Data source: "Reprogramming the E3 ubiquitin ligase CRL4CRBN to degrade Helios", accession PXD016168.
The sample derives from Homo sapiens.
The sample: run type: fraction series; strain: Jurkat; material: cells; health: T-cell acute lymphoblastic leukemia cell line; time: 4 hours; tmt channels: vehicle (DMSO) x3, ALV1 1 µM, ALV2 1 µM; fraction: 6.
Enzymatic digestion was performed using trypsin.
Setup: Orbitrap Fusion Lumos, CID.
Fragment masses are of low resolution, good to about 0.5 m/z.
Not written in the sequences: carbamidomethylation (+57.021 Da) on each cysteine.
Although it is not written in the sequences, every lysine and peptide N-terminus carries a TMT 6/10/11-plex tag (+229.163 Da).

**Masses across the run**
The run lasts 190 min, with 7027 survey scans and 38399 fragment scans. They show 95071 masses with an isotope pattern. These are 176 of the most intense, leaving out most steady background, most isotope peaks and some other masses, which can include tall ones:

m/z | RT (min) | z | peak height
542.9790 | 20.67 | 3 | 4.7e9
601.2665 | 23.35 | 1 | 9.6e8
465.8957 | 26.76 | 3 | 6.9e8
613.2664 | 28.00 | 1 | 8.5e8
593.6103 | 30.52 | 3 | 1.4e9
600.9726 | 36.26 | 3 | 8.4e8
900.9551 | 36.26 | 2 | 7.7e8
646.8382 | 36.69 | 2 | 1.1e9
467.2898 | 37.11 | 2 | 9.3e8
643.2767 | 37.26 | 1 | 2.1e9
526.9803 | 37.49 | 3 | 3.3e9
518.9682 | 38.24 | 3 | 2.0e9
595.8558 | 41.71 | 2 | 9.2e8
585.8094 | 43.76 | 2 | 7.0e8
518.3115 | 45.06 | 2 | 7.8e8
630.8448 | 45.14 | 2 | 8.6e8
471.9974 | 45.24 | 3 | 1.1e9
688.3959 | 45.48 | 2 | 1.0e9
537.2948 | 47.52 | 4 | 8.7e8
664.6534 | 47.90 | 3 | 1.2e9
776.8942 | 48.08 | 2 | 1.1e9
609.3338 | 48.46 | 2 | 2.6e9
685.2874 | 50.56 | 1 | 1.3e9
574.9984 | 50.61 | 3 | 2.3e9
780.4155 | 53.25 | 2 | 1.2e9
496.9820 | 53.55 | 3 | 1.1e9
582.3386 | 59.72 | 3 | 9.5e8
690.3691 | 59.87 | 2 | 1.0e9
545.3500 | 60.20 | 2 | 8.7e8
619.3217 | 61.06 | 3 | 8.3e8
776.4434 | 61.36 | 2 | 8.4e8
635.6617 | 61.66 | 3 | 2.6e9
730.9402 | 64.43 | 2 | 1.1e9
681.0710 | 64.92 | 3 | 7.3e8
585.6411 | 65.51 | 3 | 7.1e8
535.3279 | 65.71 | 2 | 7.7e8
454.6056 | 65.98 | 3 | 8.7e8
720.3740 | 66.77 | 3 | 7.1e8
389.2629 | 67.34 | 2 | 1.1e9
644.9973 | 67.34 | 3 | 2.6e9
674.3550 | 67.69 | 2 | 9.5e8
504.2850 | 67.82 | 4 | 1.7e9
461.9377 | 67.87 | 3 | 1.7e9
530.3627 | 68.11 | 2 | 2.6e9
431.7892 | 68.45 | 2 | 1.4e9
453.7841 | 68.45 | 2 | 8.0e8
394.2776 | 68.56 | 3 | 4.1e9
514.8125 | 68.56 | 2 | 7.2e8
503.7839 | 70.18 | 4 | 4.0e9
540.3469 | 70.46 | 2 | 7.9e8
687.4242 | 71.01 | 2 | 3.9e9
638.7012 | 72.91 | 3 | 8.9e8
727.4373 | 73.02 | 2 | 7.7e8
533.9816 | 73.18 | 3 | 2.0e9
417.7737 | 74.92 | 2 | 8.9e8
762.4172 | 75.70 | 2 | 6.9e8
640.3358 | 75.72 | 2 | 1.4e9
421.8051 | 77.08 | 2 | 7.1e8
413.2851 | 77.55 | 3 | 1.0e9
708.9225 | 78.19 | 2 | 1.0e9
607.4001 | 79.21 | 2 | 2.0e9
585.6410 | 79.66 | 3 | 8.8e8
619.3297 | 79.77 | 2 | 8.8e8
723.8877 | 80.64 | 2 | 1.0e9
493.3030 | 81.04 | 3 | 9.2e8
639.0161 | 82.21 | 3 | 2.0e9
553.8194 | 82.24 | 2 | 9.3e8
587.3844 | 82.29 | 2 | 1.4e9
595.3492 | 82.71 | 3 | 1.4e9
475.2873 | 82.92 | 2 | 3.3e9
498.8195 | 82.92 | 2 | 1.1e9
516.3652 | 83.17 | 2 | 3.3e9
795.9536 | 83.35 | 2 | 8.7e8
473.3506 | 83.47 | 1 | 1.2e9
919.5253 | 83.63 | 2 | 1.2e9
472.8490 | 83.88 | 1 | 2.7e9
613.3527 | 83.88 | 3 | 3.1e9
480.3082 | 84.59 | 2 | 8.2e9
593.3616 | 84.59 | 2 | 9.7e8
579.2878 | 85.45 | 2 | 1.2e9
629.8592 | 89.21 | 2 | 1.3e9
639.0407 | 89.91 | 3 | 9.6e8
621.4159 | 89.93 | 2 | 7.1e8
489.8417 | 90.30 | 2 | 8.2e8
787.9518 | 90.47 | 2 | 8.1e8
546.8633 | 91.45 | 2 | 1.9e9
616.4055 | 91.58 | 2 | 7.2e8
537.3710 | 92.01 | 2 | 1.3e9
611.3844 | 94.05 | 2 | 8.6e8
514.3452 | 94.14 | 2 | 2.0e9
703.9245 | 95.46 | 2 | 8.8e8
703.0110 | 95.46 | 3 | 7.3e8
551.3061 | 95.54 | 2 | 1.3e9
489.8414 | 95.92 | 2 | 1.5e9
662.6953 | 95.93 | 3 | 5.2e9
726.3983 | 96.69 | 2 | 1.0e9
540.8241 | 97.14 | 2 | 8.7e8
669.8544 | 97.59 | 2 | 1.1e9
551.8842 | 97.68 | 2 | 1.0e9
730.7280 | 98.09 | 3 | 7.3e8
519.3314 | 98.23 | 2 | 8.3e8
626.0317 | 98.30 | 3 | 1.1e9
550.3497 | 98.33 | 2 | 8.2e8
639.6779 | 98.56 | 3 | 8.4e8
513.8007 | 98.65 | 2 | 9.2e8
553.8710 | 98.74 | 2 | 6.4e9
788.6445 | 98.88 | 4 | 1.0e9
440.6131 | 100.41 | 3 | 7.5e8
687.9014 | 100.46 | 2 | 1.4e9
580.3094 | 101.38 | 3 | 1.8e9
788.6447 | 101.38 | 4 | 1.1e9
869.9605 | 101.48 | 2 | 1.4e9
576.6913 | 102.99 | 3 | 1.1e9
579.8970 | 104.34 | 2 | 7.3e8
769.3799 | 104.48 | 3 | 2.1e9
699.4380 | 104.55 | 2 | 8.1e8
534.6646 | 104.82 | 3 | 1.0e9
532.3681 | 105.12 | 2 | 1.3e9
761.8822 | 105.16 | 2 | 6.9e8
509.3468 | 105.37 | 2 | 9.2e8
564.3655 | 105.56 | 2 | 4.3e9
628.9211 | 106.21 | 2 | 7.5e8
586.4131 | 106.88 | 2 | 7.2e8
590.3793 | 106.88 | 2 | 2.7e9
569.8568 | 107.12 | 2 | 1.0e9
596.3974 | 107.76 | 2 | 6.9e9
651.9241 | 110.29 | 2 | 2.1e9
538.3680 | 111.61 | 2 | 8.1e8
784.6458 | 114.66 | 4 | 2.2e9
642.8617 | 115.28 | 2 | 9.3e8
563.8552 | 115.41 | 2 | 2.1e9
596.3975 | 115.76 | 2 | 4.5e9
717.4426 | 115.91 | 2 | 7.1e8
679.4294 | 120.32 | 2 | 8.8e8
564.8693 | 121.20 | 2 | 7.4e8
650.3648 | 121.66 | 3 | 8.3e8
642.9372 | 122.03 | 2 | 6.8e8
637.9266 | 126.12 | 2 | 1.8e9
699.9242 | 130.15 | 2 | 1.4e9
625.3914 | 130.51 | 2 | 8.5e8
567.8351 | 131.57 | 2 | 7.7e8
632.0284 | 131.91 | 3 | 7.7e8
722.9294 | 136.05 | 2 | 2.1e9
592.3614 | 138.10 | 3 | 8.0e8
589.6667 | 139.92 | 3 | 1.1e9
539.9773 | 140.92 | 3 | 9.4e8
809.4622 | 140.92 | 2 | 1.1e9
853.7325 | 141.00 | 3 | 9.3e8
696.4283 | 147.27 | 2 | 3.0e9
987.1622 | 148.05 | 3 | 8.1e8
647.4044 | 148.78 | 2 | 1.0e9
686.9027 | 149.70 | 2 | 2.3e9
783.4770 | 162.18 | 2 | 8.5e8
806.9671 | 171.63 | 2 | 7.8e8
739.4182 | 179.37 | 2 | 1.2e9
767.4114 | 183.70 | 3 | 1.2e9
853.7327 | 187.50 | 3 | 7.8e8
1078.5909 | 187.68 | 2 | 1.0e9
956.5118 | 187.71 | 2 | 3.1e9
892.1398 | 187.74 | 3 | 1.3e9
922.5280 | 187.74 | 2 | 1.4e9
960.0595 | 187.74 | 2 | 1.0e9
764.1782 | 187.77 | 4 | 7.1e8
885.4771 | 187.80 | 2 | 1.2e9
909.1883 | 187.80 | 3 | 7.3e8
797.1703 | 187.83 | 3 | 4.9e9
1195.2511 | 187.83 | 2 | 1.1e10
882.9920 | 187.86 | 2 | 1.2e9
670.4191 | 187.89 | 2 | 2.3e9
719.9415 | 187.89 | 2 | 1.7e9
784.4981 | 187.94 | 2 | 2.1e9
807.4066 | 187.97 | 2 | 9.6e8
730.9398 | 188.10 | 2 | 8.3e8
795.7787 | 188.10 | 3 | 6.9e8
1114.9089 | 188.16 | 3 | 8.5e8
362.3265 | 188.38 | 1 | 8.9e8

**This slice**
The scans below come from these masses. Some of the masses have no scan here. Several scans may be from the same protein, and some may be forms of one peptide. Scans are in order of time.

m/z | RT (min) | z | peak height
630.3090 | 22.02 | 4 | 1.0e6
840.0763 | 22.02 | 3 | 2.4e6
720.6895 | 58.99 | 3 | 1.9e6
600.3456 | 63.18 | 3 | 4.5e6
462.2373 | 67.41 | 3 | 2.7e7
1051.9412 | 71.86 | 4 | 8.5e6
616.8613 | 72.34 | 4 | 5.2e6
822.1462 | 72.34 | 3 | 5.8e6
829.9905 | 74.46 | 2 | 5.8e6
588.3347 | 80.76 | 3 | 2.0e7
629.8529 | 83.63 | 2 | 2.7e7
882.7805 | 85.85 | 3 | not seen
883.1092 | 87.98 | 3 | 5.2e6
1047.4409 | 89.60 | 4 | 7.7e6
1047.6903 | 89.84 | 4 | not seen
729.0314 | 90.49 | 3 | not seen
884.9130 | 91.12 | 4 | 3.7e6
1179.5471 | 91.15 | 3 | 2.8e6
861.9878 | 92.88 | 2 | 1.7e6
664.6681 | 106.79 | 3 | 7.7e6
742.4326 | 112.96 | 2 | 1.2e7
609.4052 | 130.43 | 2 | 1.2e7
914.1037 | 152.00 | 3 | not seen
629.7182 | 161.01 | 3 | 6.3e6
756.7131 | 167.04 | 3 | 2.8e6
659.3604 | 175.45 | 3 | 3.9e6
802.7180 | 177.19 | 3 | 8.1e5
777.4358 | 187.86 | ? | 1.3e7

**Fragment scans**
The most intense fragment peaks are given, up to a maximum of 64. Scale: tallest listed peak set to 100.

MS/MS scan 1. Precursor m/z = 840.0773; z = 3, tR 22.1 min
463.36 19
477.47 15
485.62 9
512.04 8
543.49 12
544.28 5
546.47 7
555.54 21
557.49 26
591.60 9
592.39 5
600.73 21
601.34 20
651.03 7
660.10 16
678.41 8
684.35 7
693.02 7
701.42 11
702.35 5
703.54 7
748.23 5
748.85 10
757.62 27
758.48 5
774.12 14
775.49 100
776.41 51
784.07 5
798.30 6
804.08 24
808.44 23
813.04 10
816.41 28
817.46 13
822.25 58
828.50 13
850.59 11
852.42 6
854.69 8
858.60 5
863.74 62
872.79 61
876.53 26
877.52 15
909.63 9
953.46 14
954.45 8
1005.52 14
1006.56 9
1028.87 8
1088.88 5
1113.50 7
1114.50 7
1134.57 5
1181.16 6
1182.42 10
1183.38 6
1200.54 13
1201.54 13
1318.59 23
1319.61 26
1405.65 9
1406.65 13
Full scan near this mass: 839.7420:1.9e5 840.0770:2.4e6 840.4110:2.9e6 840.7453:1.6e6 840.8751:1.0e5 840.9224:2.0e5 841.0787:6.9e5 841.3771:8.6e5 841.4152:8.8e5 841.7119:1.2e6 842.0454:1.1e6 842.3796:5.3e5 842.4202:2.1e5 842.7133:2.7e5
Assignments:
* 463.36 = y_2 +SK
* 678.41 = y_4 +SQ
* 775.49 = y_5 +P
* 876.53 = y_6 +T
* 1005.52 = y_7 +E
* 1134.57 = y_8 +E
* 1318.59 = y_10 +PS
* 660.10 = y_10++
* 1405.65 = y_11 +S
* 703.54 = y_11++
* 909.63 = y_14++ +DHC
* 701.42 = b_5
* 816.41 = b_6 +D
* 953.46 = b_7 +H
* 477.47 = b_7++
* 1113.50 = b_8 +C
* 557.49 = b_8++
* 1200.54 = b_9 +S
* 600.73 = b_9++
* 693.02 = b_11++ +PS
* 757.62 = b_12++ +E
* 822.25 = b_13++ +E
* 872.79 = b_14++ +T
* 748.23 = b_12-H2O++
* 813.04 = b_13-H2O++
* 702.35 = b_5 isotope
* 776.41 = y_5 isotope
* 817.46 = b_6 isotope
* 877.52 = y_6 isotope
* 954.45 = b_7 isotope
* 1006.56 = y_7 isotope
ID: LAASEDHCSPSEETPSQSK 99%

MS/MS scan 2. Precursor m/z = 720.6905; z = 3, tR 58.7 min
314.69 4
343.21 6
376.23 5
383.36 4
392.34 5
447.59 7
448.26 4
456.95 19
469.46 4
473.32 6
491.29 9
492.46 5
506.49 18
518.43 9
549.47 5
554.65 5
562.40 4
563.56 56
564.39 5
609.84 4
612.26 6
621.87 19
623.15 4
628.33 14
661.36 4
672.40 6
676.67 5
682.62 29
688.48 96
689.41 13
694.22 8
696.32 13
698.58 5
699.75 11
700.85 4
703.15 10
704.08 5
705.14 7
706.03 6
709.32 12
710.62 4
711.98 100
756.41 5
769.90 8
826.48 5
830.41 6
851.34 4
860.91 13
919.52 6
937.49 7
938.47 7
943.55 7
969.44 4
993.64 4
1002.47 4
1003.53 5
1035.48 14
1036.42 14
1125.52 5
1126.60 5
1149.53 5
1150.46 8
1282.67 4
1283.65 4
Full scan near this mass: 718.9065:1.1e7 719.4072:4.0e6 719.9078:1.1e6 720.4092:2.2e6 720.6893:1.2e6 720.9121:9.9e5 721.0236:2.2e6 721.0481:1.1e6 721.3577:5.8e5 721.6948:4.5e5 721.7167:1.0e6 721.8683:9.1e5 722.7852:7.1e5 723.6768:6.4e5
Assignments:
* 623.15 = y_5
* 851.34 = y_7 +VE
* 1035.48 = y_9 +PS
* 518.43 = y_9++
* 1149.53 = y_10 +N
* 696.32 = b_4
* 456.95 = b_6++ +SE
* 506.49 = b_7++ +V
* 1125.52 = b_8 +N
* 563.56 = b_8++
* 937.49 = y_9-H3PO4
* 860.91 = b_14-H3PO4++ or y_16-H3PO4++
* 688.48 = prec-H3PO4+++
ID: LSEHSEVNPSVELS(ph)PAR 90%

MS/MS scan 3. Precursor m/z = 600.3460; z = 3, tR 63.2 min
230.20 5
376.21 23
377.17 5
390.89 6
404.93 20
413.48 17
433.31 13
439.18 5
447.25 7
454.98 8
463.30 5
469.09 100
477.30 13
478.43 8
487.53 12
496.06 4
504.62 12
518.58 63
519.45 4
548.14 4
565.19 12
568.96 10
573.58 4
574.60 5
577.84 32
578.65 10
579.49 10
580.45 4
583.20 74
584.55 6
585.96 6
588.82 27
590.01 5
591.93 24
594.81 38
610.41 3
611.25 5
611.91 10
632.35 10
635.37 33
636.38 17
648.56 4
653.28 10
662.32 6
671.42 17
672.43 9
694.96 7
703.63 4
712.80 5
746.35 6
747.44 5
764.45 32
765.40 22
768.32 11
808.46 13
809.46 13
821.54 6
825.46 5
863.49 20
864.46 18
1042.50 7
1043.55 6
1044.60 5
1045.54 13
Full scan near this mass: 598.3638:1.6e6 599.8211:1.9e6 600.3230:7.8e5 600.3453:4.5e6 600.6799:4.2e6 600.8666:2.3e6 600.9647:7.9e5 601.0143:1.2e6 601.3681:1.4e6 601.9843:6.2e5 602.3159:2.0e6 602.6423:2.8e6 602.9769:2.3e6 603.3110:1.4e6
Assignments:
* 376.21 = y_1 +K
* 477.30 = y_2 +T
* 635.37 = y_4 +GT
* 764.45 = y_5 +E
* 863.49 = y_6 +V
* 565.19 = y_8++ +HQ
* 671.42 = b_4
* 808.46 = b_5 +H
* 404.93 = b_5++
* 469.09 = b_6++ +Q
* 518.58 = b_7++ +V
* 583.20 = b_8++ +E
* 611.25 = b_9++ +G
* 746.35 = y_5-H2O
* 377.17 = y_1 isotope
* 636.38 = y_4 isotope
* 672.43 = b_4 isotope
ID: LAWAHQVEGTTK 99%

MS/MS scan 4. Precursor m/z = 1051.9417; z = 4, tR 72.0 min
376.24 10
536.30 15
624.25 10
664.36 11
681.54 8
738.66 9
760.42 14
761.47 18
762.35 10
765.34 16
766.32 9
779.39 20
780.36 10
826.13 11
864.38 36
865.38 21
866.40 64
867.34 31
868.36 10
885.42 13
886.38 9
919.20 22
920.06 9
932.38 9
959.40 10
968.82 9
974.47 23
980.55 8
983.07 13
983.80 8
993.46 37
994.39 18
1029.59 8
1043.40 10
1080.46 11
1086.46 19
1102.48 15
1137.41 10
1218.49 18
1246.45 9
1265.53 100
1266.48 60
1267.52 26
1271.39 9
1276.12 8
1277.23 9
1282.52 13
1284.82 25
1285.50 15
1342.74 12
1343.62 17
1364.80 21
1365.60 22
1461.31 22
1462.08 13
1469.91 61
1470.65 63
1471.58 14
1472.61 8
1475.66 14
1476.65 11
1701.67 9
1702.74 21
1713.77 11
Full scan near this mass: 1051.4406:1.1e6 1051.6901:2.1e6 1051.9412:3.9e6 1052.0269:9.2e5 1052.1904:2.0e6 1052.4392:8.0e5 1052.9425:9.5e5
Assignments:
* 376.24 = y_1 +K
* 536.30 = y_2 +C
* 664.36 = y_3 +Q
* 779.39 = y_4 +D
* 866.40 = y_5 +S
* 1029.59 = y_6 +Y
* 1086.46 = y_7 +G
* 1246.45 = y_8 +C
* 983.07 = y_14++
* 1284.82 = y_20++
* 1364.80 = y_21++ +C
* 1469.91 = y_23++ +PI
* 765.34 = b_4
* 864.38 = b_5 +V
* 993.46 = b_6 +E
* 1080.46 = b_7 +S
* 1137.41 = b_8 +G
* 1265.53 = b_9 +Q
* 1475.66 = b_11 +PI
* 1277.23 = b_21++
* 1343.62 = y_9-H2O
* 766.32 = b_4 isotope
* 780.36 = y_4 isotope
* 865.38 = b_5 isotope
* 867.34 = y_5 isotope
* 994.39 = b_6 isotope
* 1266.48 = b_9 isotope
* 1476.65 = b_11 isotope
ID: NNCFVESGQPICGNGM(ox)VEQGEECDCGYSDQCK at M+2 98%

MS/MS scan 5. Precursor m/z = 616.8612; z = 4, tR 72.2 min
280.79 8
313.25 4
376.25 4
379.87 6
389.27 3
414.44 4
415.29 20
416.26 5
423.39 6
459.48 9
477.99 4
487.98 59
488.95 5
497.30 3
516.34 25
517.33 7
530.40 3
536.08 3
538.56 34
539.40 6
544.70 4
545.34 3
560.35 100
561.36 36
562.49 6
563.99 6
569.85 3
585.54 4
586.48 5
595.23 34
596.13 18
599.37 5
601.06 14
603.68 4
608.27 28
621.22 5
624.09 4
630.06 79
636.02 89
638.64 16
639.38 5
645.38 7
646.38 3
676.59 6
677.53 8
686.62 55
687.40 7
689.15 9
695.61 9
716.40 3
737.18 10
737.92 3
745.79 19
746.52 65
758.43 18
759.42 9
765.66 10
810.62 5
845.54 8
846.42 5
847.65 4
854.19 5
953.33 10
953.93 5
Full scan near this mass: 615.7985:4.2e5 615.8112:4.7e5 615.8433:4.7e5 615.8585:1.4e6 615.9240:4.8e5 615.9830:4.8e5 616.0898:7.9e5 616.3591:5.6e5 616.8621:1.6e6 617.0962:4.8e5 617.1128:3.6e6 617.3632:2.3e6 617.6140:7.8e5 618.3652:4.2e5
Assignments:
* 560.35 = y_3 +PSK
* 280.79 = y_3++
* 459.48 = y_4++ +K
* 487.98 = y_5++ +G
* 538.56 = y_6++ +T
* 638.64 = y_8++ +SL
* 689.15 = y_9++ +T
* 746.52 = y_10++ +D
* 810.62 = y_11++ +Q
* 854.19 = y_12++ +S
* 645.38 = b_4
* 758.43 = b_5 +L
* 845.54 = b_6 +S
* 595.23 = b_9++ +QDT
* 695.61 = b_11++ +SL
* 745.79 = b_12++ +T
* 953.33 = b_14++ +GK
* 686.62 = b_11-H2O++
* 765.66 = b_13-H2O++
* 561.36 = y_3 isotope
* 646.38 = b_4 isotope
* 759.42 = b_5 isotope
* 846.42 = b_6 isotope
ID: SSQLLSQDTSLTGKPSK 99%

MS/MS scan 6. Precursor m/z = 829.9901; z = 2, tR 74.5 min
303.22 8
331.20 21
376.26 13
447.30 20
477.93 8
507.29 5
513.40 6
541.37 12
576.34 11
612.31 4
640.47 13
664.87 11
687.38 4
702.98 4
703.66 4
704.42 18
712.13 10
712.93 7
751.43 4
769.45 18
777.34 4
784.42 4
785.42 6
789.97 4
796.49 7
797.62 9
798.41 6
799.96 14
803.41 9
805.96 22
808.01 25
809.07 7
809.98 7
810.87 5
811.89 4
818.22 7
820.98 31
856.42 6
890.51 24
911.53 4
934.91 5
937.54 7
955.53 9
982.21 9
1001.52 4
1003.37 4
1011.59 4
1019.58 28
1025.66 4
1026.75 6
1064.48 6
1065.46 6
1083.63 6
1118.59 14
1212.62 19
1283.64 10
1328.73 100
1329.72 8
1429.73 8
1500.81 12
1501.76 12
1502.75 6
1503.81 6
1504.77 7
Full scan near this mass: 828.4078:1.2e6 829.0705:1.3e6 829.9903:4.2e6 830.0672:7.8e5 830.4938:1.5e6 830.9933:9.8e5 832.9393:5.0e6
Assignments:
* 376.26 = y_1 +K
* 447.30 = y_2 +A
* 576.34 = y_3 +E
* 704.42 = y_4 +Q
* 803.41 = y_5 +V
* 890.51 = y_6 +S
* 1019.58 = y_7 +E
* 1118.59 = y_8 +V
* 1328.73 = y_10 +PL
* 664.87 = y_10++
* 331.20 = b_1 +T
* 541.37 = b_3 +PL
* 640.47 = b_4 +V
* 769.45 = b_5 +E
* 856.42 = b_6 +S
* 955.53 = b_7 +V
* 1083.63 = b_8 +Q
* 1212.62 = b_9 +E
* 1283.64 = b_10 +A
* 687.38 = y_4-NH3
* 785.42 = y_5-H2O
* 1001.52 = y_7-H2O
* 751.43 = b_5-H2O
* 937.54 = b_7-H2O
* 303.22 = a_1
* 513.40 = a_3
* 820.98 = prec-H2O++
* 1329.72 = y_10 isotope
ID: TPLVESVQEAK 99%

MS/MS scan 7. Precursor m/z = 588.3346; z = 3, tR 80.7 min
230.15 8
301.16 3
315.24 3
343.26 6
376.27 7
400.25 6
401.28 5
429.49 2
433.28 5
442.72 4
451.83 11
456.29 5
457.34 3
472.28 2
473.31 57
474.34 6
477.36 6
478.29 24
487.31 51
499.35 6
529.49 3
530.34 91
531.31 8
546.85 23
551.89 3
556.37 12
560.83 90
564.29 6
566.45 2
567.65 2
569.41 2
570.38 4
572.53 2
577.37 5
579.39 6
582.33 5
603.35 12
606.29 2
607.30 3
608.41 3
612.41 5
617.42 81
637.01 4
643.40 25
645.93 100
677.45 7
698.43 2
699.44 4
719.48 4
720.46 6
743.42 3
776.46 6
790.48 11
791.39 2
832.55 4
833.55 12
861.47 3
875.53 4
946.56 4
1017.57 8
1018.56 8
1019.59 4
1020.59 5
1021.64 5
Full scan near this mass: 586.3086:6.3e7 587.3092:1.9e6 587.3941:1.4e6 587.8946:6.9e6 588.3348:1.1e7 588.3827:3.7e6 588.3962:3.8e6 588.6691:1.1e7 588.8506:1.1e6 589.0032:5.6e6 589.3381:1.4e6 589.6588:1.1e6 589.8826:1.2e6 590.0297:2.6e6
Assignments:
* 376.27 = y_1 +K
* 473.31 = y_2 +P
* 530.34 = y_3 +G
* 643.40 = y_4 +L
* 790.48 = y_5 +F
* 861.47 = y_6 +A
* 451.83 = b_6++
* 487.31 = b_7++ +A
* 560.83 = b_8++ +F
* 617.42 = b_9++ +L
* 645.93 = b_10++ +G
* 456.29 = y_2-NH3
* 478.29 = b_7-H2O++
* 474.34 = y_2 isotope
* 531.31 = y_3 isotope
* 791.39 = y_5 isotope
ID: FGTHETAFLGPK 99%

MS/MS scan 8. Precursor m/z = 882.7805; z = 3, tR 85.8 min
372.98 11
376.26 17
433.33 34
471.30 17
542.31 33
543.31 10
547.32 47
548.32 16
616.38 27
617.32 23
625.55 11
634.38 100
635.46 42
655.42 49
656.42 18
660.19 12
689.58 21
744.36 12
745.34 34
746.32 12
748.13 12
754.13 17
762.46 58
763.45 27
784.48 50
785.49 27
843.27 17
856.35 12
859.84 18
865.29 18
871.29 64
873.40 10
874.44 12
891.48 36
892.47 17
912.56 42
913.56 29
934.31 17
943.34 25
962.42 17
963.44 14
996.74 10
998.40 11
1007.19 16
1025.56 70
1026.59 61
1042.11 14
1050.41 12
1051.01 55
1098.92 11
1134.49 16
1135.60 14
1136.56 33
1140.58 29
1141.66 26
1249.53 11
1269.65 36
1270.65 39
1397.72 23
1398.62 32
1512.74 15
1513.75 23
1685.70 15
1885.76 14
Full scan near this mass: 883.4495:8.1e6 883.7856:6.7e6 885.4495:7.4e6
Assignments:
* 376.26 = y_1 +K
* 433.33 = y_2 +G
* 547.32 = y_3 +N
* 634.38 = y_4 +S
* 762.46 = y_5 +Q
* 891.48 = y_6 +E
* 962.42 = y_7 +A
* 1134.49 = y_9 +GD
* 1249.53 = y_10 +D
* 625.55 = y_10++
* 689.58 = y_11++ +Q
* 754.13 = y_12++ +E
* 996.74 = y_16++
* 471.30 = b_2 +QL
* 542.31 = b_3 +A
* 655.42 = b_4 +L
* 784.48 = b_5 +E
* 912.56 = b_6 +Q
* 1025.56 = b_7 +L
* 1140.58 = b_8 +D
* 1269.65 = b_9 +E
* 1397.72 = b_10 +Q
* 1512.74 = b_11 +D
* 843.27 = b_13++ +GD
* 943.34 = b_15++ +AE
* 1007.19 = b_16++ +Q
* 1050.41 = b_17++ +S
* 744.36 = y_5-H2O
* 873.40 = y_6-H2O
* 874.44 = y_6-NH3
* 748.13 = b_11-H2O++
* 616.38 = y_4-H2O or y_10-H2O++
* 543.31 = b_3 isotope
* 548.32 = y_3 isotope
* 635.46 = y_4 isotope
* 656.42 = b_4 isotope
* 763.45 = y_5 isotope
* 892.47 = y_6 isotope
* 913.56 = b_6 isotope
* 963.44 = y_7 isotope
* 1135.60 = y_9 isotope
* 1141.66 = b_8 isotope
ID: QLALEQLDEQDGDAEQSNGK 99%

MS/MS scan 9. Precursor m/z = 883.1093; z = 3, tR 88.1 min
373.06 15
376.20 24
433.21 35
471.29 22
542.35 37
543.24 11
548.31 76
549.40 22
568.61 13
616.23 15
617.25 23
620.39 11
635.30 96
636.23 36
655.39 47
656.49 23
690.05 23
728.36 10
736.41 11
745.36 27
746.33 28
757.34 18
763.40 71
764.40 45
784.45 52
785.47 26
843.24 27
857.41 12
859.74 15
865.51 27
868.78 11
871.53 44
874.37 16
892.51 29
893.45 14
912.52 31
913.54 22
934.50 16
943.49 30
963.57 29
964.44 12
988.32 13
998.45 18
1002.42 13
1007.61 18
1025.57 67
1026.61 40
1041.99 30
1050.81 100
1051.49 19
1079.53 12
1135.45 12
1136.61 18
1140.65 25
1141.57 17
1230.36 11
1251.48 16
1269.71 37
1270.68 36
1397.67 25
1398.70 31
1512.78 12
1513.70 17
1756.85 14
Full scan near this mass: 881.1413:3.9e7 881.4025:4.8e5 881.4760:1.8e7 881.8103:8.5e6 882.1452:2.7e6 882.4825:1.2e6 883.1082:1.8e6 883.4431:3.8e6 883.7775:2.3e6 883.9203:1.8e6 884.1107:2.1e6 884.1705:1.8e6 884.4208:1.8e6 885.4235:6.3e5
Against scan 8, this peptide measures about 0.99 Da heavier. Shared peaks include scan 8's b_9, b_10, b_11, b_13++, b_17++, y_1, y_2 and y_11++.
Assignments:
* 376.20 = y_1 +K
* 433.21 = y_2 +G
* 548.31 = y_3 +N(deam)
* 635.30 = y_4 +S
* 763.40 = y_5 +Q
* 892.51 = y_6 +E
* 963.57 = y_7 +A
* 1135.45 = y_9 +GD
* 690.05 = y_11++ +QD
* 868.78 = y_14++ +LDE
* 471.29 = b_2 +QL
* 542.35 = b_3 +A
* 655.39 = b_4 +L
* 784.45 = b_5 +E
* 912.52 = b_6 +Q
* 1025.57 = b_7 +L
* 1140.65 = b_8 +D
* 1269.71 = b_9 +E
* 1397.67 = b_10 +Q
* 1512.78 = b_11 +D
* 757.34 = b_11++
* 843.24 = b_13++ +GD
* 1050.81 = b_17++
* 746.33 = y_5-NH3
* 874.37 = y_6-H2O
* 1007.61 = b_7-H2O
* 745.36 = y_5-H2O or y_12-H2O++
* 1136.61 = b_19++ or y_19-H2O++
* 543.24 = b_3 isotope
* 549.40 = y_3 isotope
* 636.23 = y_4 isotope
* 656.49 = b_4 isotope
* 764.40 = y_5 isotope
* 893.45 = y_6 isotope
* 913.54 = b_6 isotope
* 964.44 = y_7 isotope
* 1026.61 = b_7 isotope
* 1141.57 = b_8 isotope
* 1270.68 = b_9 isotope
ID: QLALEQLDEQDGDAEQSN(deam)GK 98%

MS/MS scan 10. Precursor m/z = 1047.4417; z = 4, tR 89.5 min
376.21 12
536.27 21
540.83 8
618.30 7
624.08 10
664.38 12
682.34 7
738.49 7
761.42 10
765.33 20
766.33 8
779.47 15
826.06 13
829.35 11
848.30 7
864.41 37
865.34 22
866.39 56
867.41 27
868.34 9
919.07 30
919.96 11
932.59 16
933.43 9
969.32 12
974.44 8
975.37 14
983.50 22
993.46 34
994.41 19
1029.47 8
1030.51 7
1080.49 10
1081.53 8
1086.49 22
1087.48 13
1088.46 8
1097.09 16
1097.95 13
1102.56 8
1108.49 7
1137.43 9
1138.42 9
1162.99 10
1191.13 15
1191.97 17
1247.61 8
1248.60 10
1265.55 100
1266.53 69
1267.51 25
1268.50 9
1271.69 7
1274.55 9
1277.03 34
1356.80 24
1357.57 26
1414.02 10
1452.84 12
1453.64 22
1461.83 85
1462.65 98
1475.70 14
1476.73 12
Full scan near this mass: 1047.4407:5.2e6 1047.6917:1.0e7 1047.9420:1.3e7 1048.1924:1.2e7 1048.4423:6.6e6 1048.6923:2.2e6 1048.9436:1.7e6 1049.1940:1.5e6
Assignments:
* 376.21 = y_1 +K
* 536.27 = y_2 +C
* 664.38 = y_3 +Q
* 779.47 = y_4 +D
* 866.39 = y_5 +S
* 1029.47 = y_6 +Y
* 1086.49 = y_7 +G
* 826.06 = y_11++
* 919.07 = y_13++ +GE
* 1097.09 = y_16++ +VEQ
* 1191.13 = y_18++ +GM
* 1356.80 = y_21++ +CGN
* 1461.83 = y_23++ +PI
* 618.30 = b_3 +NNC
* 765.33 = b_4 +F
* 864.41 = b_5 +V
* 993.46 = b_6 +E
* 1080.49 = b_7 +S
* 540.83 = b_7++
* 1137.43 = b_8 +G
* 1265.55 = b_9 +Q
* 1475.70 = b_11 +PI
* 738.49 = b_11++
* 932.59 = b_15++
* 1414.02 = b_23++
* 848.30 = y_5-H2O
* 975.37 = b_6-H2O
* 1247.61 = b_9-H2O
* 761.42 = y_10++ or y_4-H2O
* 766.33 = b_4 isotope
* 865.34 = b_5 isotope
* 867.41 = y_5 isotope
* 994.41 = b_6 isotope
* 1081.53 = b_7 isotope
* 1087.48 = y_7 isotope
* 1266.53 = b_9 isotope
* 1476.73 = b_11 isotope
ID: NNCFVESGQPICGNGMVEQGEECDCGYSDQCK 99%

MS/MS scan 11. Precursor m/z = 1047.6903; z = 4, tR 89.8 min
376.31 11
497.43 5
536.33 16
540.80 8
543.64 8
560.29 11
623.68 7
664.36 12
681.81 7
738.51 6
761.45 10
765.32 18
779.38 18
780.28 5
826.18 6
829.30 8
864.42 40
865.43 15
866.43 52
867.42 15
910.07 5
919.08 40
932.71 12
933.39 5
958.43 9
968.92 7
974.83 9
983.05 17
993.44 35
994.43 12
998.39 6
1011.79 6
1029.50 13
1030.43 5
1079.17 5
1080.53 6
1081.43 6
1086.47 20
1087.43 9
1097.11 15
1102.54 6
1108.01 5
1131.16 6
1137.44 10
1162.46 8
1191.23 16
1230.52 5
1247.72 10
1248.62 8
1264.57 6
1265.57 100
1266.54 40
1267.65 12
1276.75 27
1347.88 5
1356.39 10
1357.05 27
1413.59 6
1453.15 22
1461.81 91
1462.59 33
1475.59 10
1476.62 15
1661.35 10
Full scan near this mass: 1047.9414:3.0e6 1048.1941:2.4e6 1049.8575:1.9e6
Assignments:
* 376.31 = y_1 +K
* 536.33 = y_2 +C
* 664.36 = y_3 +Q
* 779.38 = y_4 +D
* 866.43 = y_5 +S
* 1029.50 = y_6 +Y
* 1086.47 = y_7 +G
* 623.68 = y_8++ +C
* 919.08 = y_13++
* 983.05 = y_14++ +Q
* 1097.11 = y_16++ +VE
* 1162.46 = y_17++ +M
* 1191.23 = y_18++ +G
* 1276.75 = y_20++ +GN
* 1356.39 = y_21++ +C
* 1461.81 = y_23++ +PI
* 765.32 = b_4
* 864.42 = b_5 +V
* 993.44 = b_6 +E
* 1080.53 = b_7 +S
* 540.80 = b_7++
* 1137.44 = b_8 +G
* 1265.57 = b_9 +Q
* 1475.59 = b_11 +PI
* 998.39 = b_16++
* 1661.35 = b_27++
* 761.45 = y_10++ or y_4-H2O
* 780.28 = y_4 isotope
* 865.43 = b_5 isotope
* 867.42 = y_5 isotope
* 994.43 = b_6 isotope
* 1030.43 = y_6 isotope
* 1087.43 = y_7 isotope
* 1266.54 = b_9 isotope
ID: NNCFVESGQPICGNGMVEQGEECDCGYSDQCK at M+1 70%; or NNCFVESGQPICGN(deam)GMVEQGEECDCGYSDQCK 20%

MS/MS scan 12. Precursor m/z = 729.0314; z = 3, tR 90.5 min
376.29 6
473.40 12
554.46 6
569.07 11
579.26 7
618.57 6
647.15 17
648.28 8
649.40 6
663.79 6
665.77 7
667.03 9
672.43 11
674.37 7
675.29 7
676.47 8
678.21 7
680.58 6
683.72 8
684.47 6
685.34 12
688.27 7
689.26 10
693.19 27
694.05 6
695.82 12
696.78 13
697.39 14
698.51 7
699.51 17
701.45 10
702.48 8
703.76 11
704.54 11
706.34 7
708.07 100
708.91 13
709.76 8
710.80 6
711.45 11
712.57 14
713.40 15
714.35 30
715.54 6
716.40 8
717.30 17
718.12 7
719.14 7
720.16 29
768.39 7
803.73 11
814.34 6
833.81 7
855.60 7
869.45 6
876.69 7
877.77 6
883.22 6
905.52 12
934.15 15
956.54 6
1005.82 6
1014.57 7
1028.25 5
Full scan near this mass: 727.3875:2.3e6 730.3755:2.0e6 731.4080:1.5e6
Assignments: nothing assigned
ID: unassigned

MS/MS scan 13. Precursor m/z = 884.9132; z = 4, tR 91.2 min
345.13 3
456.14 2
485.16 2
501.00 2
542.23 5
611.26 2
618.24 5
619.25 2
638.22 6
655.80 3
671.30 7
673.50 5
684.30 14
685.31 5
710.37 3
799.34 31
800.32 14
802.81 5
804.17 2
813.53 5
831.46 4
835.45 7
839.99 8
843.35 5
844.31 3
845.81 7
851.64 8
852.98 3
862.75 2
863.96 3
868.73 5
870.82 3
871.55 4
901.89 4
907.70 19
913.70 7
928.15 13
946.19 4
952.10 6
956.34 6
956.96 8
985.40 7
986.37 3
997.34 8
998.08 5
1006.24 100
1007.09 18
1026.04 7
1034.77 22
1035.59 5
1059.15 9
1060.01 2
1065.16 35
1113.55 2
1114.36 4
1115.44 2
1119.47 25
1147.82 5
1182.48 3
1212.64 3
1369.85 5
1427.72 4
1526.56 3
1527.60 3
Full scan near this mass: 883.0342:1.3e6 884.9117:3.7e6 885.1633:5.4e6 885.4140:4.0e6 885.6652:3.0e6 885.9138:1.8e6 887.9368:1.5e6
Assignments:
* 345.13 = y_2 +YY
* 684.30 = y_5 +PNQ
* 799.34 = y_6 +D
* 985.40 = y_8 +SV
* 1114.36 = y_9 +E
* 1526.56 = y_13
* 813.53 = b_14++
* 928.15 = b_16++ +DN
* 956.96 = b_17++ +G
* 1006.24 = b_18++ +V
* 1034.77 = b_19++ +G
* 1147.82 = b_21++ +PE
* 1369.85 = b_25++
* 456.14 = y_3-NH3
* 685.31 = y_5 isotope
* 800.32 = y_6 isotope
* 986.37 = y_8 isotope
* 1115.44 = y_9 isotope
* 1527.60 = y_13 isotope
ID: QLSQATAAATNHTTDNGVGPEEESVDPNQYY 90%

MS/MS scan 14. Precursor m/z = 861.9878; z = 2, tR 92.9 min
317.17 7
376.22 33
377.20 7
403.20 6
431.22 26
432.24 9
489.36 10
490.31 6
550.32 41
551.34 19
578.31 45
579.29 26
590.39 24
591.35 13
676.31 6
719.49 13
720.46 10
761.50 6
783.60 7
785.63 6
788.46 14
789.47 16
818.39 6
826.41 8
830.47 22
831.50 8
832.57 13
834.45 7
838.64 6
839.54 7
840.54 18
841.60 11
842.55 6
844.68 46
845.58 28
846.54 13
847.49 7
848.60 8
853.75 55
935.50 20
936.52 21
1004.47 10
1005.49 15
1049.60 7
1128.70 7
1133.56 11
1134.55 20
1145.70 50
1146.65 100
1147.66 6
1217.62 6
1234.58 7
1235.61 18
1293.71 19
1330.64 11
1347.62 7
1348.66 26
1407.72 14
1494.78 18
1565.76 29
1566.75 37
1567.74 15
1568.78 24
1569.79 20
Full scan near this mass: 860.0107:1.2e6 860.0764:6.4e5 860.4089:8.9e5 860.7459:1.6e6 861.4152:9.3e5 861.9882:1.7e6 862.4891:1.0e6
Assignments:
* 376.22 = y_1 +K
* 489.36 = y_2 +I
* 590.39 = y_3 +T
* 719.49 = y_4 +E
* 848.60 = y_5 +E
* 935.50 = y_6 +S
* 1145.70 = y_8 +PI
* 317.17 = b_1 +S
* 431.22 = b_2 +N
* 578.31 = b_3 +F
* 788.46 = b_5 +PI
* 1004.47 = b_7 +SE
* 1133.56 = b_8 +E
* 1234.58 = b_9 +T
* 1347.62 = b_10 +I
* 830.47 = y_5-H2O
* 1128.70 = y_8-NH3
* 1217.62 = b_9-NH3
* 1330.64 = b_10-NH3
* 403.20 = a_2
* 550.32 = a_3
* 377.20 = y_1 isotope
* 432.24 = b_2 isotope
ID: SNFPISEETIK 99%

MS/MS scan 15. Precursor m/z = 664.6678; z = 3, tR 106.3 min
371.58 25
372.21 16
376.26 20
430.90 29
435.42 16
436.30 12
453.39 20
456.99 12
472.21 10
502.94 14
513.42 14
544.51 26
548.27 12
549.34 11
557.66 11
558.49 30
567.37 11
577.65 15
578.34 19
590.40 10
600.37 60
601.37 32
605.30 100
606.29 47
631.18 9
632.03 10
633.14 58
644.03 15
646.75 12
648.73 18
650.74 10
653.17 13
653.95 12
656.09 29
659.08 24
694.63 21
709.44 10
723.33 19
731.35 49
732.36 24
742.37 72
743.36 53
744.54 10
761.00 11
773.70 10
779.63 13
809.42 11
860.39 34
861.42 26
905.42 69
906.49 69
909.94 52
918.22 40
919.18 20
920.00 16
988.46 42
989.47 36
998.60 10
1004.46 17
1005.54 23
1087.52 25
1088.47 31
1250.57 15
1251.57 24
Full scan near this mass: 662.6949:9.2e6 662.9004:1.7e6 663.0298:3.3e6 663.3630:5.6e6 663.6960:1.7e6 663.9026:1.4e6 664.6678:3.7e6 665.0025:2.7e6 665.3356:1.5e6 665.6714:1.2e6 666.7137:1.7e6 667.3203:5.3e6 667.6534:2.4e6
Assignments:
* 548.27 = y_4
* 605.30 = y_5 +G
* 742.37 = y_6 +H
* 905.42 = y_7 +Y
* 453.39 = y_7++
* 1004.46 = y_8 +V
* 502.94 = y_8++
* 631.18 = y_10++ +EQ
* 761.00 = y_12++ +QM
* 472.21 = b_2 +EL
* 600.37 = b_3 +Q
* 731.35 = b_4 +M
* 860.39 = b_5 +E
* 988.46 = b_6 +Q
* 1087.52 = b_7 +V
* 544.51 = b_7++
* 1250.57 = b_8 +Y
* 694.63 = b_9++ +H
* 723.33 = b_10++ +G
* 779.63 = b_11++ +L
* 606.29 = y_5 isotope
* 732.36 = b_4 isotope
ID: ELQMEQVYHGLMER 99%

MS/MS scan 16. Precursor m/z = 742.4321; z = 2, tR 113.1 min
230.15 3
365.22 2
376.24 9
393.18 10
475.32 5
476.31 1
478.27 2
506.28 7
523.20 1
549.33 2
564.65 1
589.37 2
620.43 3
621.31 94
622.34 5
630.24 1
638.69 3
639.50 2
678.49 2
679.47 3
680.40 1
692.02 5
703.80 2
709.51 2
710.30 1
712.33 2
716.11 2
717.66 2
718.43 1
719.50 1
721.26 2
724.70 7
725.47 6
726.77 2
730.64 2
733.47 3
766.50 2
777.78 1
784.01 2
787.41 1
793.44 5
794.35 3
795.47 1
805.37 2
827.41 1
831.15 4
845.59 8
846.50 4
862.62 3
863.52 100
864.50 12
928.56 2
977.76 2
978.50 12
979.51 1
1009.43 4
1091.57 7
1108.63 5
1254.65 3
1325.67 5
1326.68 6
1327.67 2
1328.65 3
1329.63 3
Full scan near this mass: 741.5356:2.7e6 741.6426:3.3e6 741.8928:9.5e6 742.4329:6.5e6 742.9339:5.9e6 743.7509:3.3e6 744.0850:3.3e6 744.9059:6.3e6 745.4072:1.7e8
Assignments:
* 376.24 = y_1 +K
* 475.32 = y_2 +V
* 622.34 = y_3 +F
* 679.47 = y_4 +G
* 863.52 = y_6 +PS
* 978.50 = y_7 +D
* 1091.57 = y_8 +I
* 393.18 = b_1 +Y
* 506.28 = b_2 +I
* 621.31 = b_3 +D
* 805.37 = b_5 +PS
* 1009.43 = b_7 +GF
* 1108.63 = b_8 +V
* 845.59 = y_6-H2O
* 787.41 = b_5-H2O
* 365.22 = a_1
* 733.47 = prec-H2O++
* 476.31 = y_2 isotope
* 680.40 = y_4 isotope
* 864.50 = y_6 isotope
* 979.51 = y_7 isotope
ID: YIDPSGFVK 99%

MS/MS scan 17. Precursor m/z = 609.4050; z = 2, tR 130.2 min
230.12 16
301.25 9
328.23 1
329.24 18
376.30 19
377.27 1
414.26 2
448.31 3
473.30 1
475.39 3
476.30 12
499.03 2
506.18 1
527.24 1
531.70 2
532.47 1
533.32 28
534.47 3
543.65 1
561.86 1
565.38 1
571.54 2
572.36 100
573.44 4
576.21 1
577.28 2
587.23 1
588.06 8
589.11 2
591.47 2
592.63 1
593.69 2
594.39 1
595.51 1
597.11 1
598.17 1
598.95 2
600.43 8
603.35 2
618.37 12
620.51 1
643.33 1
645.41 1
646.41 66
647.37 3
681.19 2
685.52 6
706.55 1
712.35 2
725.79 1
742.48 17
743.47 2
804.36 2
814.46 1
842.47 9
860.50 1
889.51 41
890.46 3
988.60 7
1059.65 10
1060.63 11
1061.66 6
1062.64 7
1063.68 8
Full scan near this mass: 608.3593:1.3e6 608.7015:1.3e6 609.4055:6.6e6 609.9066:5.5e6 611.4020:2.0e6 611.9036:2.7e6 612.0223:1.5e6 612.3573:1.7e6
Assignments:
* 376.30 = y_1 +K
* 475.39 = y_2 +V
* 572.36 = y_3 +P
* 685.52 = y_4 +I
* 742.48 = y_5 +G
* 889.51 = y_6 +F
* 329.24 = b_1 +V
* 476.30 = b_2 +F
* 533.32 = b_3 +G
* 646.41 = b_4 +I
* 743.47 = b_5 +P
* 842.47 = b_6 +V
* 301.25 = a_1
* 448.31 = a_2
* 618.37 = a_4
* 600.43 = prec-H2O++
* 377.27 = y_1 isotope
* 534.47 = b_3 isotope
* 573.44 = y_3 isotope
* 647.37 = b_4 isotope
* 890.46 = y_6 isotope
ID: VFGIPVK 99%

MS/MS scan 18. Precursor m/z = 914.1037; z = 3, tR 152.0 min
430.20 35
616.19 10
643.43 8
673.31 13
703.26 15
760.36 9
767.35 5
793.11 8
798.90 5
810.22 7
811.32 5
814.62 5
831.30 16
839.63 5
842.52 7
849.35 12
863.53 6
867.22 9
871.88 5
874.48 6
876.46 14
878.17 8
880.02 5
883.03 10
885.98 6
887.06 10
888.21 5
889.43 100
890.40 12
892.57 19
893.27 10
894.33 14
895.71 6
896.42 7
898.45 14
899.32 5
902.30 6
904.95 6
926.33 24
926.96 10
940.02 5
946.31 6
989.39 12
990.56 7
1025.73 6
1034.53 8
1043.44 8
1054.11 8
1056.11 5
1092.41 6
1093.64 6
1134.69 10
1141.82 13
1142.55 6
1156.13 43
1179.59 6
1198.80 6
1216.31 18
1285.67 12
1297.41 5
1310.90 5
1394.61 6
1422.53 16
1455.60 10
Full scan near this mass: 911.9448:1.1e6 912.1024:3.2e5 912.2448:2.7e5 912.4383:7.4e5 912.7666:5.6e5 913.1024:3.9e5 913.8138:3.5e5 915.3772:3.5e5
Assignments:
* 430.20 = y_4
* 616.19 = y_5 +W
* 673.31 = y_6 +G
* 760.36 = y_7 +S
* 831.30 = y_8 +A
* 902.30 = y_9 +A
* 989.39 = y_10 +S
* 1285.67 = y_13 +PQA
* 643.43 = y_13++
* 849.35 = y_17++
* 878.17 = y_18++ +G
* 926.33 = y_19++ +P
* 703.26 = b_4
* 889.43 = b_5 +W
* 1043.44 = b_7 +PG
* 1455.60 = b_11
* 876.46 = b_14++ +PQA
* 1034.53 = b_18++
* 1156.13 = b_20++ +GW
* 1054.11 = b_19-H2O++
* 890.40 = b_5 isotope
* 990.56 = y_10 isotope
ID: SAEWWPGPAEDPQASAASGWPSAR 99%

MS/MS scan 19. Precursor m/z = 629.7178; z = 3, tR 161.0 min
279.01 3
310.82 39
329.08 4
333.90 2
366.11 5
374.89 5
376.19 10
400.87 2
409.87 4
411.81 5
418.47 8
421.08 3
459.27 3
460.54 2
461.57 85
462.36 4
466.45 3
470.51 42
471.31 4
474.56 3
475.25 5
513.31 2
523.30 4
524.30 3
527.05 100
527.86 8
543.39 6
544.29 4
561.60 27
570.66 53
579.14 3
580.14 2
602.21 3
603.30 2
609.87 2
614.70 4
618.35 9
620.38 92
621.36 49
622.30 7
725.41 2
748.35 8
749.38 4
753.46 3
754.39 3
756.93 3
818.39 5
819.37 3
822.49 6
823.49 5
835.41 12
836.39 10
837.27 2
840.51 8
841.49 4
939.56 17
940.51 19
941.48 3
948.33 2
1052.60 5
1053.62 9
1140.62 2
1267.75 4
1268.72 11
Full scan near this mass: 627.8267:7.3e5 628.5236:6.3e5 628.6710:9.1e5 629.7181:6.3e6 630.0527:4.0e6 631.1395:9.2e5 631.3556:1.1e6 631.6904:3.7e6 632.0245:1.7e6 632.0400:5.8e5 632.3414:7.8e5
Assignments:
* 376.19 = y_1 +K
* 523.30 = y_2 +M(ox)
* 620.38 = y_3 +P
* 310.82 = y_3++
* 748.35 = y_4 +Q
* 835.41 = y_5 +S
* 543.39 = b_3 +ITV
* 753.46 = b_5 +PL
* 840.51 = b_6 +S
* 939.56 = b_7 +V
* 470.51 = b_7++
* 1052.60 = b_8 +I
* 527.05 = b_8++
* 570.66 = b_9++ +S
* 1267.75 = b_10 +Q
* 818.39 = y_5-NH3
* 822.49 = b_6-H2O
* 461.57 = b_7-H2O++
* 561.60 = b_9-H2O++
* 621.36 = y_3 isotope
* 749.38 = y_4 isotope
* 819.37 = y_5-NH3 isotope
* 841.49 = b_6 isotope
ID: ITVPLSVISQPM(ox)K 99%

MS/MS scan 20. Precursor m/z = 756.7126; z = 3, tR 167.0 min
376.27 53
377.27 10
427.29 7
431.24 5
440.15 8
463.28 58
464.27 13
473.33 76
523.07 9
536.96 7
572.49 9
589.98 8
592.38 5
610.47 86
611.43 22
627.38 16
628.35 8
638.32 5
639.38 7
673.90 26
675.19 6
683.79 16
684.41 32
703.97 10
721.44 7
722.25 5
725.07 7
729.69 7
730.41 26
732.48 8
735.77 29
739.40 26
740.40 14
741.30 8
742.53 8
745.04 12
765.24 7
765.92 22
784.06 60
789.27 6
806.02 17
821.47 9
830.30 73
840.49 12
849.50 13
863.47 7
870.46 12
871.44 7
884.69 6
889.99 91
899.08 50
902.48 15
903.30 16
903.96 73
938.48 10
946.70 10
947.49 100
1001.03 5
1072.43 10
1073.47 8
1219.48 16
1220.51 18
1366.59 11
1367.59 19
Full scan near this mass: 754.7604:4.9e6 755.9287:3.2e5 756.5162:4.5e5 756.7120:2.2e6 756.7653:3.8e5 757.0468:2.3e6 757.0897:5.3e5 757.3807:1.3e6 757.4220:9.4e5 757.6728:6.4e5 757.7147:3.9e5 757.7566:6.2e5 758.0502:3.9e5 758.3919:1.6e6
Assignments:
* 376.27 = y_1 +K
* 463.28 = y_2 +S
* 739.40 = y_4 +EF
* 902.48 = y_5 +Y
* 821.47 = y_11++
* 431.24 = b_2 +NS
* 627.38 = b_4 +PV
* 742.53 = b_5 +D
* 870.46 = b_6 +Q
* 1072.43 = b_8 +SD
* 536.96 = b_8++
* 1219.48 = b_9 +F
* 1366.59 = b_10 +F
* 683.79 = b_10++
* 830.30 = b_12++ +YE
* 903.30 = b_13++ +F
* 592.38 = y_3-H2O
* 721.44 = y_4-H2O
* 589.98 = y_7-H2O++
* 610.47 = y_3 or b_9++
* 377.27 = y_1 isotope
* 464.27 = y_2 isotope
* 628.35 = b_4 isotope
* 740.40 = y_4 isotope
* 871.44 = b_6 isotope
* 1073.47 = b_8 isotope
ID: NSPVDQSDFFYEFSK 99%

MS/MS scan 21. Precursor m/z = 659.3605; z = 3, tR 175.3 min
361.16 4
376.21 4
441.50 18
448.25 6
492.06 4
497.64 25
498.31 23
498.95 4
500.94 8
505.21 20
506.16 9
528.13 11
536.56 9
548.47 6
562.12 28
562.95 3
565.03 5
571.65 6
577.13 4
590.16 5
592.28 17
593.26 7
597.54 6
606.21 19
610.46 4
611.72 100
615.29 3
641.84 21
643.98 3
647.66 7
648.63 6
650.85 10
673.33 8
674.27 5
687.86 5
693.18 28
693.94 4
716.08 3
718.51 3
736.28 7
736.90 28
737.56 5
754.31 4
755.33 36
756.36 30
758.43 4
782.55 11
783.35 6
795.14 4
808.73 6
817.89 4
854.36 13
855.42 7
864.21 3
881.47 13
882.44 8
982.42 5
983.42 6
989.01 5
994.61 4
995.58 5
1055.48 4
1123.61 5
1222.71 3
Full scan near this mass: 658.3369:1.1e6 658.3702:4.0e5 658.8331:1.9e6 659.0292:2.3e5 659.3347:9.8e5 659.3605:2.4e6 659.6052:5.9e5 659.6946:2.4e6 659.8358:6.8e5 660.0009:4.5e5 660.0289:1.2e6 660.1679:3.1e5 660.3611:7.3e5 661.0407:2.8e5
Assignments:
* 361.16 = y_3 +EGR
* 448.25 = y_4 +S
* 505.21 = y_5 +G
* 592.28 = y_6 +S
* 755.33 = y_7 +Y
* 854.36 = y_8 +V
* 982.42 = y_9 +Q
* 548.47 = y_10++ +L
* 610.46 = b_4
* 782.55 = b_6 +GD
* 881.47 = b_7 +V
* 441.50 = b_7++
* 994.61 = b_8 +L
* 497.64 = b_8++
* 562.12 = b_9++ +Q
* 611.72 = b_10++ +V
* 693.18 = b_11++ +Y
* 736.90 = b_12++ +S
* 506.16 = y_5 isotope
* 593.26 = y_6 isotope
* 855.42 = y_8 isotope
* 882.44 = b_7 isotope
ID: PAVIGDVLQVYSGSEGR 99%

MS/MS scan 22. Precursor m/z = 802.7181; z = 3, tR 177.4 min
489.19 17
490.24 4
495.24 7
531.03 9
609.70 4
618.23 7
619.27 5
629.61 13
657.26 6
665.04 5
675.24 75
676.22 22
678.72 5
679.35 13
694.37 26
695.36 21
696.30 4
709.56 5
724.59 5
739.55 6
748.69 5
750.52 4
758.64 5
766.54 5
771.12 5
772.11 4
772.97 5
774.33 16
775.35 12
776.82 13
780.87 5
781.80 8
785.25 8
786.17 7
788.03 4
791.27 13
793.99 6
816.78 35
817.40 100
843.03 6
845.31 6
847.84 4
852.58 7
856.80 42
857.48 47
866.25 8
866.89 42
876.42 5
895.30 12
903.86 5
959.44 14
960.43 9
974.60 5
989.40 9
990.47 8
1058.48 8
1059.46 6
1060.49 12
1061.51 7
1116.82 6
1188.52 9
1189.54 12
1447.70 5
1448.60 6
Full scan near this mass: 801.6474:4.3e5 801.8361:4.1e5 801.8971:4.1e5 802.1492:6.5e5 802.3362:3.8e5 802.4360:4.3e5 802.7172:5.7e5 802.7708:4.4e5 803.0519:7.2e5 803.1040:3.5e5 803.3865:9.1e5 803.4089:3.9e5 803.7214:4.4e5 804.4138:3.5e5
Assignments:
* 489.19 = y_4
* 675.24 = y_6 +GE
* 774.33 = y_7 +V
* 845.31 = y_8 +A
* 959.44 = y_9 +N
* 1058.48 = y_10 +V
* 609.70 = y_11++ +C
* 876.42 = b_5
* 989.40 = b_6 +I
* 1060.49 = b_7 +A
* 531.03 = b_7++
* 1188.52 = b_8 +Q
* 1447.70 = b_10 +CV
* 816.78 = b_12++ +NA
* 866.89 = b_13++ +V
* 657.26 = y_6-H2O
* 857.48 = b_13-H2O++
* 895.30 = y_16++ or b_14++
* 490.24 = y_4 isotope
* 676.22 = y_6 isotope
* 960.43 = y_9 isotope
* 1059.46 = y_10 isotope
* 1061.51 = b_7 isotope
ID: MAWEEIAQCVNAVGEGEQR 99%

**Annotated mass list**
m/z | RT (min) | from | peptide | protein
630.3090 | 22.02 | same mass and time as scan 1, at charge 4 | LAASEDHCSPSEETPSQSK | ZRANB3
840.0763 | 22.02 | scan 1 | LAASEDHCSPSEETPSQSK | ZRANB3
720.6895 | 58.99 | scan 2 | LSEHSEVNPSVELS(ph)PAR | AKNA
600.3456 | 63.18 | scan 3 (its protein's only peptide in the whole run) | LAWAHQVEGTTK | TBCCD1 (rests on one peptide)
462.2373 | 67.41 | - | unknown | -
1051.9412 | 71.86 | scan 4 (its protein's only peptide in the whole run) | NNCFVESGQPICGNGM(ox)VEQGEECDCGYSDQCK at M+2 | ADAM10 (rests on one peptide)
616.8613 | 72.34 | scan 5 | SSQLLSQDTSLTGKPSK | NPAT
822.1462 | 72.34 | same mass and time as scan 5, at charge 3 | SSQLLSQDTSLTGKPSK | NPAT
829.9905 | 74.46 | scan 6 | TPLVESVQEAK | ZRANB3
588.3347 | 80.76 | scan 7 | FGTHETAFLGPK | HDGF (or a close relative)
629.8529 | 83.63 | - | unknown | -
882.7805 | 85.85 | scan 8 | QLALEQLDEQDGDAEQSNGK | USP48
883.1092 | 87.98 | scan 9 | QLALEQLDEQDGDAEQSN(deam)GK | USP48
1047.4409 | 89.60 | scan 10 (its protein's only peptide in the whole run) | NNCFVESGQPICGNGMVEQGEECDCGYSDQCK | ADAM10 (rests on one peptide)
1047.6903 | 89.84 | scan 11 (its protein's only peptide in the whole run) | NNCFVESGQPICGNGMVEQGEECDCGYSDQCK at M+1 (modification uncertain) | ADAM10 (rests on one peptide)
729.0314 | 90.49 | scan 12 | unknown | -
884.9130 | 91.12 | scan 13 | QLSQATAAATNHTTDNGVGPEEESVDPNQYY | KARS1
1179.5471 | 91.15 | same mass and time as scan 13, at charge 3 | QLSQATAAATNHTTDNGVGPEEESVDPNQYY | KARS1
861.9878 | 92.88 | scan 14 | SNFPISEETIK | DDX50 (or a close relative)
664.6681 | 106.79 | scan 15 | ELQMEQVYHGLMER | AKNA
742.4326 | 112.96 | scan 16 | YIDPSGFVK | USP48
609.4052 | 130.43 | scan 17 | VFGIPVK | TUT7
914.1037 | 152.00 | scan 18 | SAEWWPGPAEDPQASAASGWPSAR | AKNA
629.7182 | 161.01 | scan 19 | ITVPLSVISQPM(ox)K | NFRKB
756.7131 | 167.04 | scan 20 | NSPVDQSDFFYEFSK | TUT7
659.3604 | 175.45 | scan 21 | PAVIGDVLQVYSGSEGR | DDX50
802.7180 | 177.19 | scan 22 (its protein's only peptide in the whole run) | MAWEEIAQCVNAVGEGEQR | MSANTD4 (rests on one peptide)
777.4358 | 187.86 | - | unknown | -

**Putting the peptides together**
- Scans 1 and 6: 2 peptides of DNA annealing helicase and endonuclease ZRANB3 (ZRANB3, Q5FWF4). These scans cover residues 580-598 and 602-612 of its 1079 residues.
- Scans 2, 15 and 18: 3 peptides of Microtubule organization protein AKNA (AKNA, Q7Z591). These scans cover residues 183-199, 507-530 and 751-764 of its 1439 residues.
- Scans 8, 9 and 16: 2 peptides of Ubiquitin carboxyl-terminal hydrolase 48 (USP48, Q86UV5). These scans cover residues 162-170 and 604-623 of its 1035 residues.
- Scans 14 and 21: 2 peptides of ATP-dependent RNA helicase DDX50 (DDX50, Q9BQ39). These scans cover residues 140-150 and 375-391 of its 737 residues. 1 of the peptides could also come from a close relative.
- Scans 17 and 20: 2 peptides of Terminal uridylyltransferase 7 (TUT7, Q5VYS8). These scans cover residues 938-952 and 1310-1316 of its 1495 residues.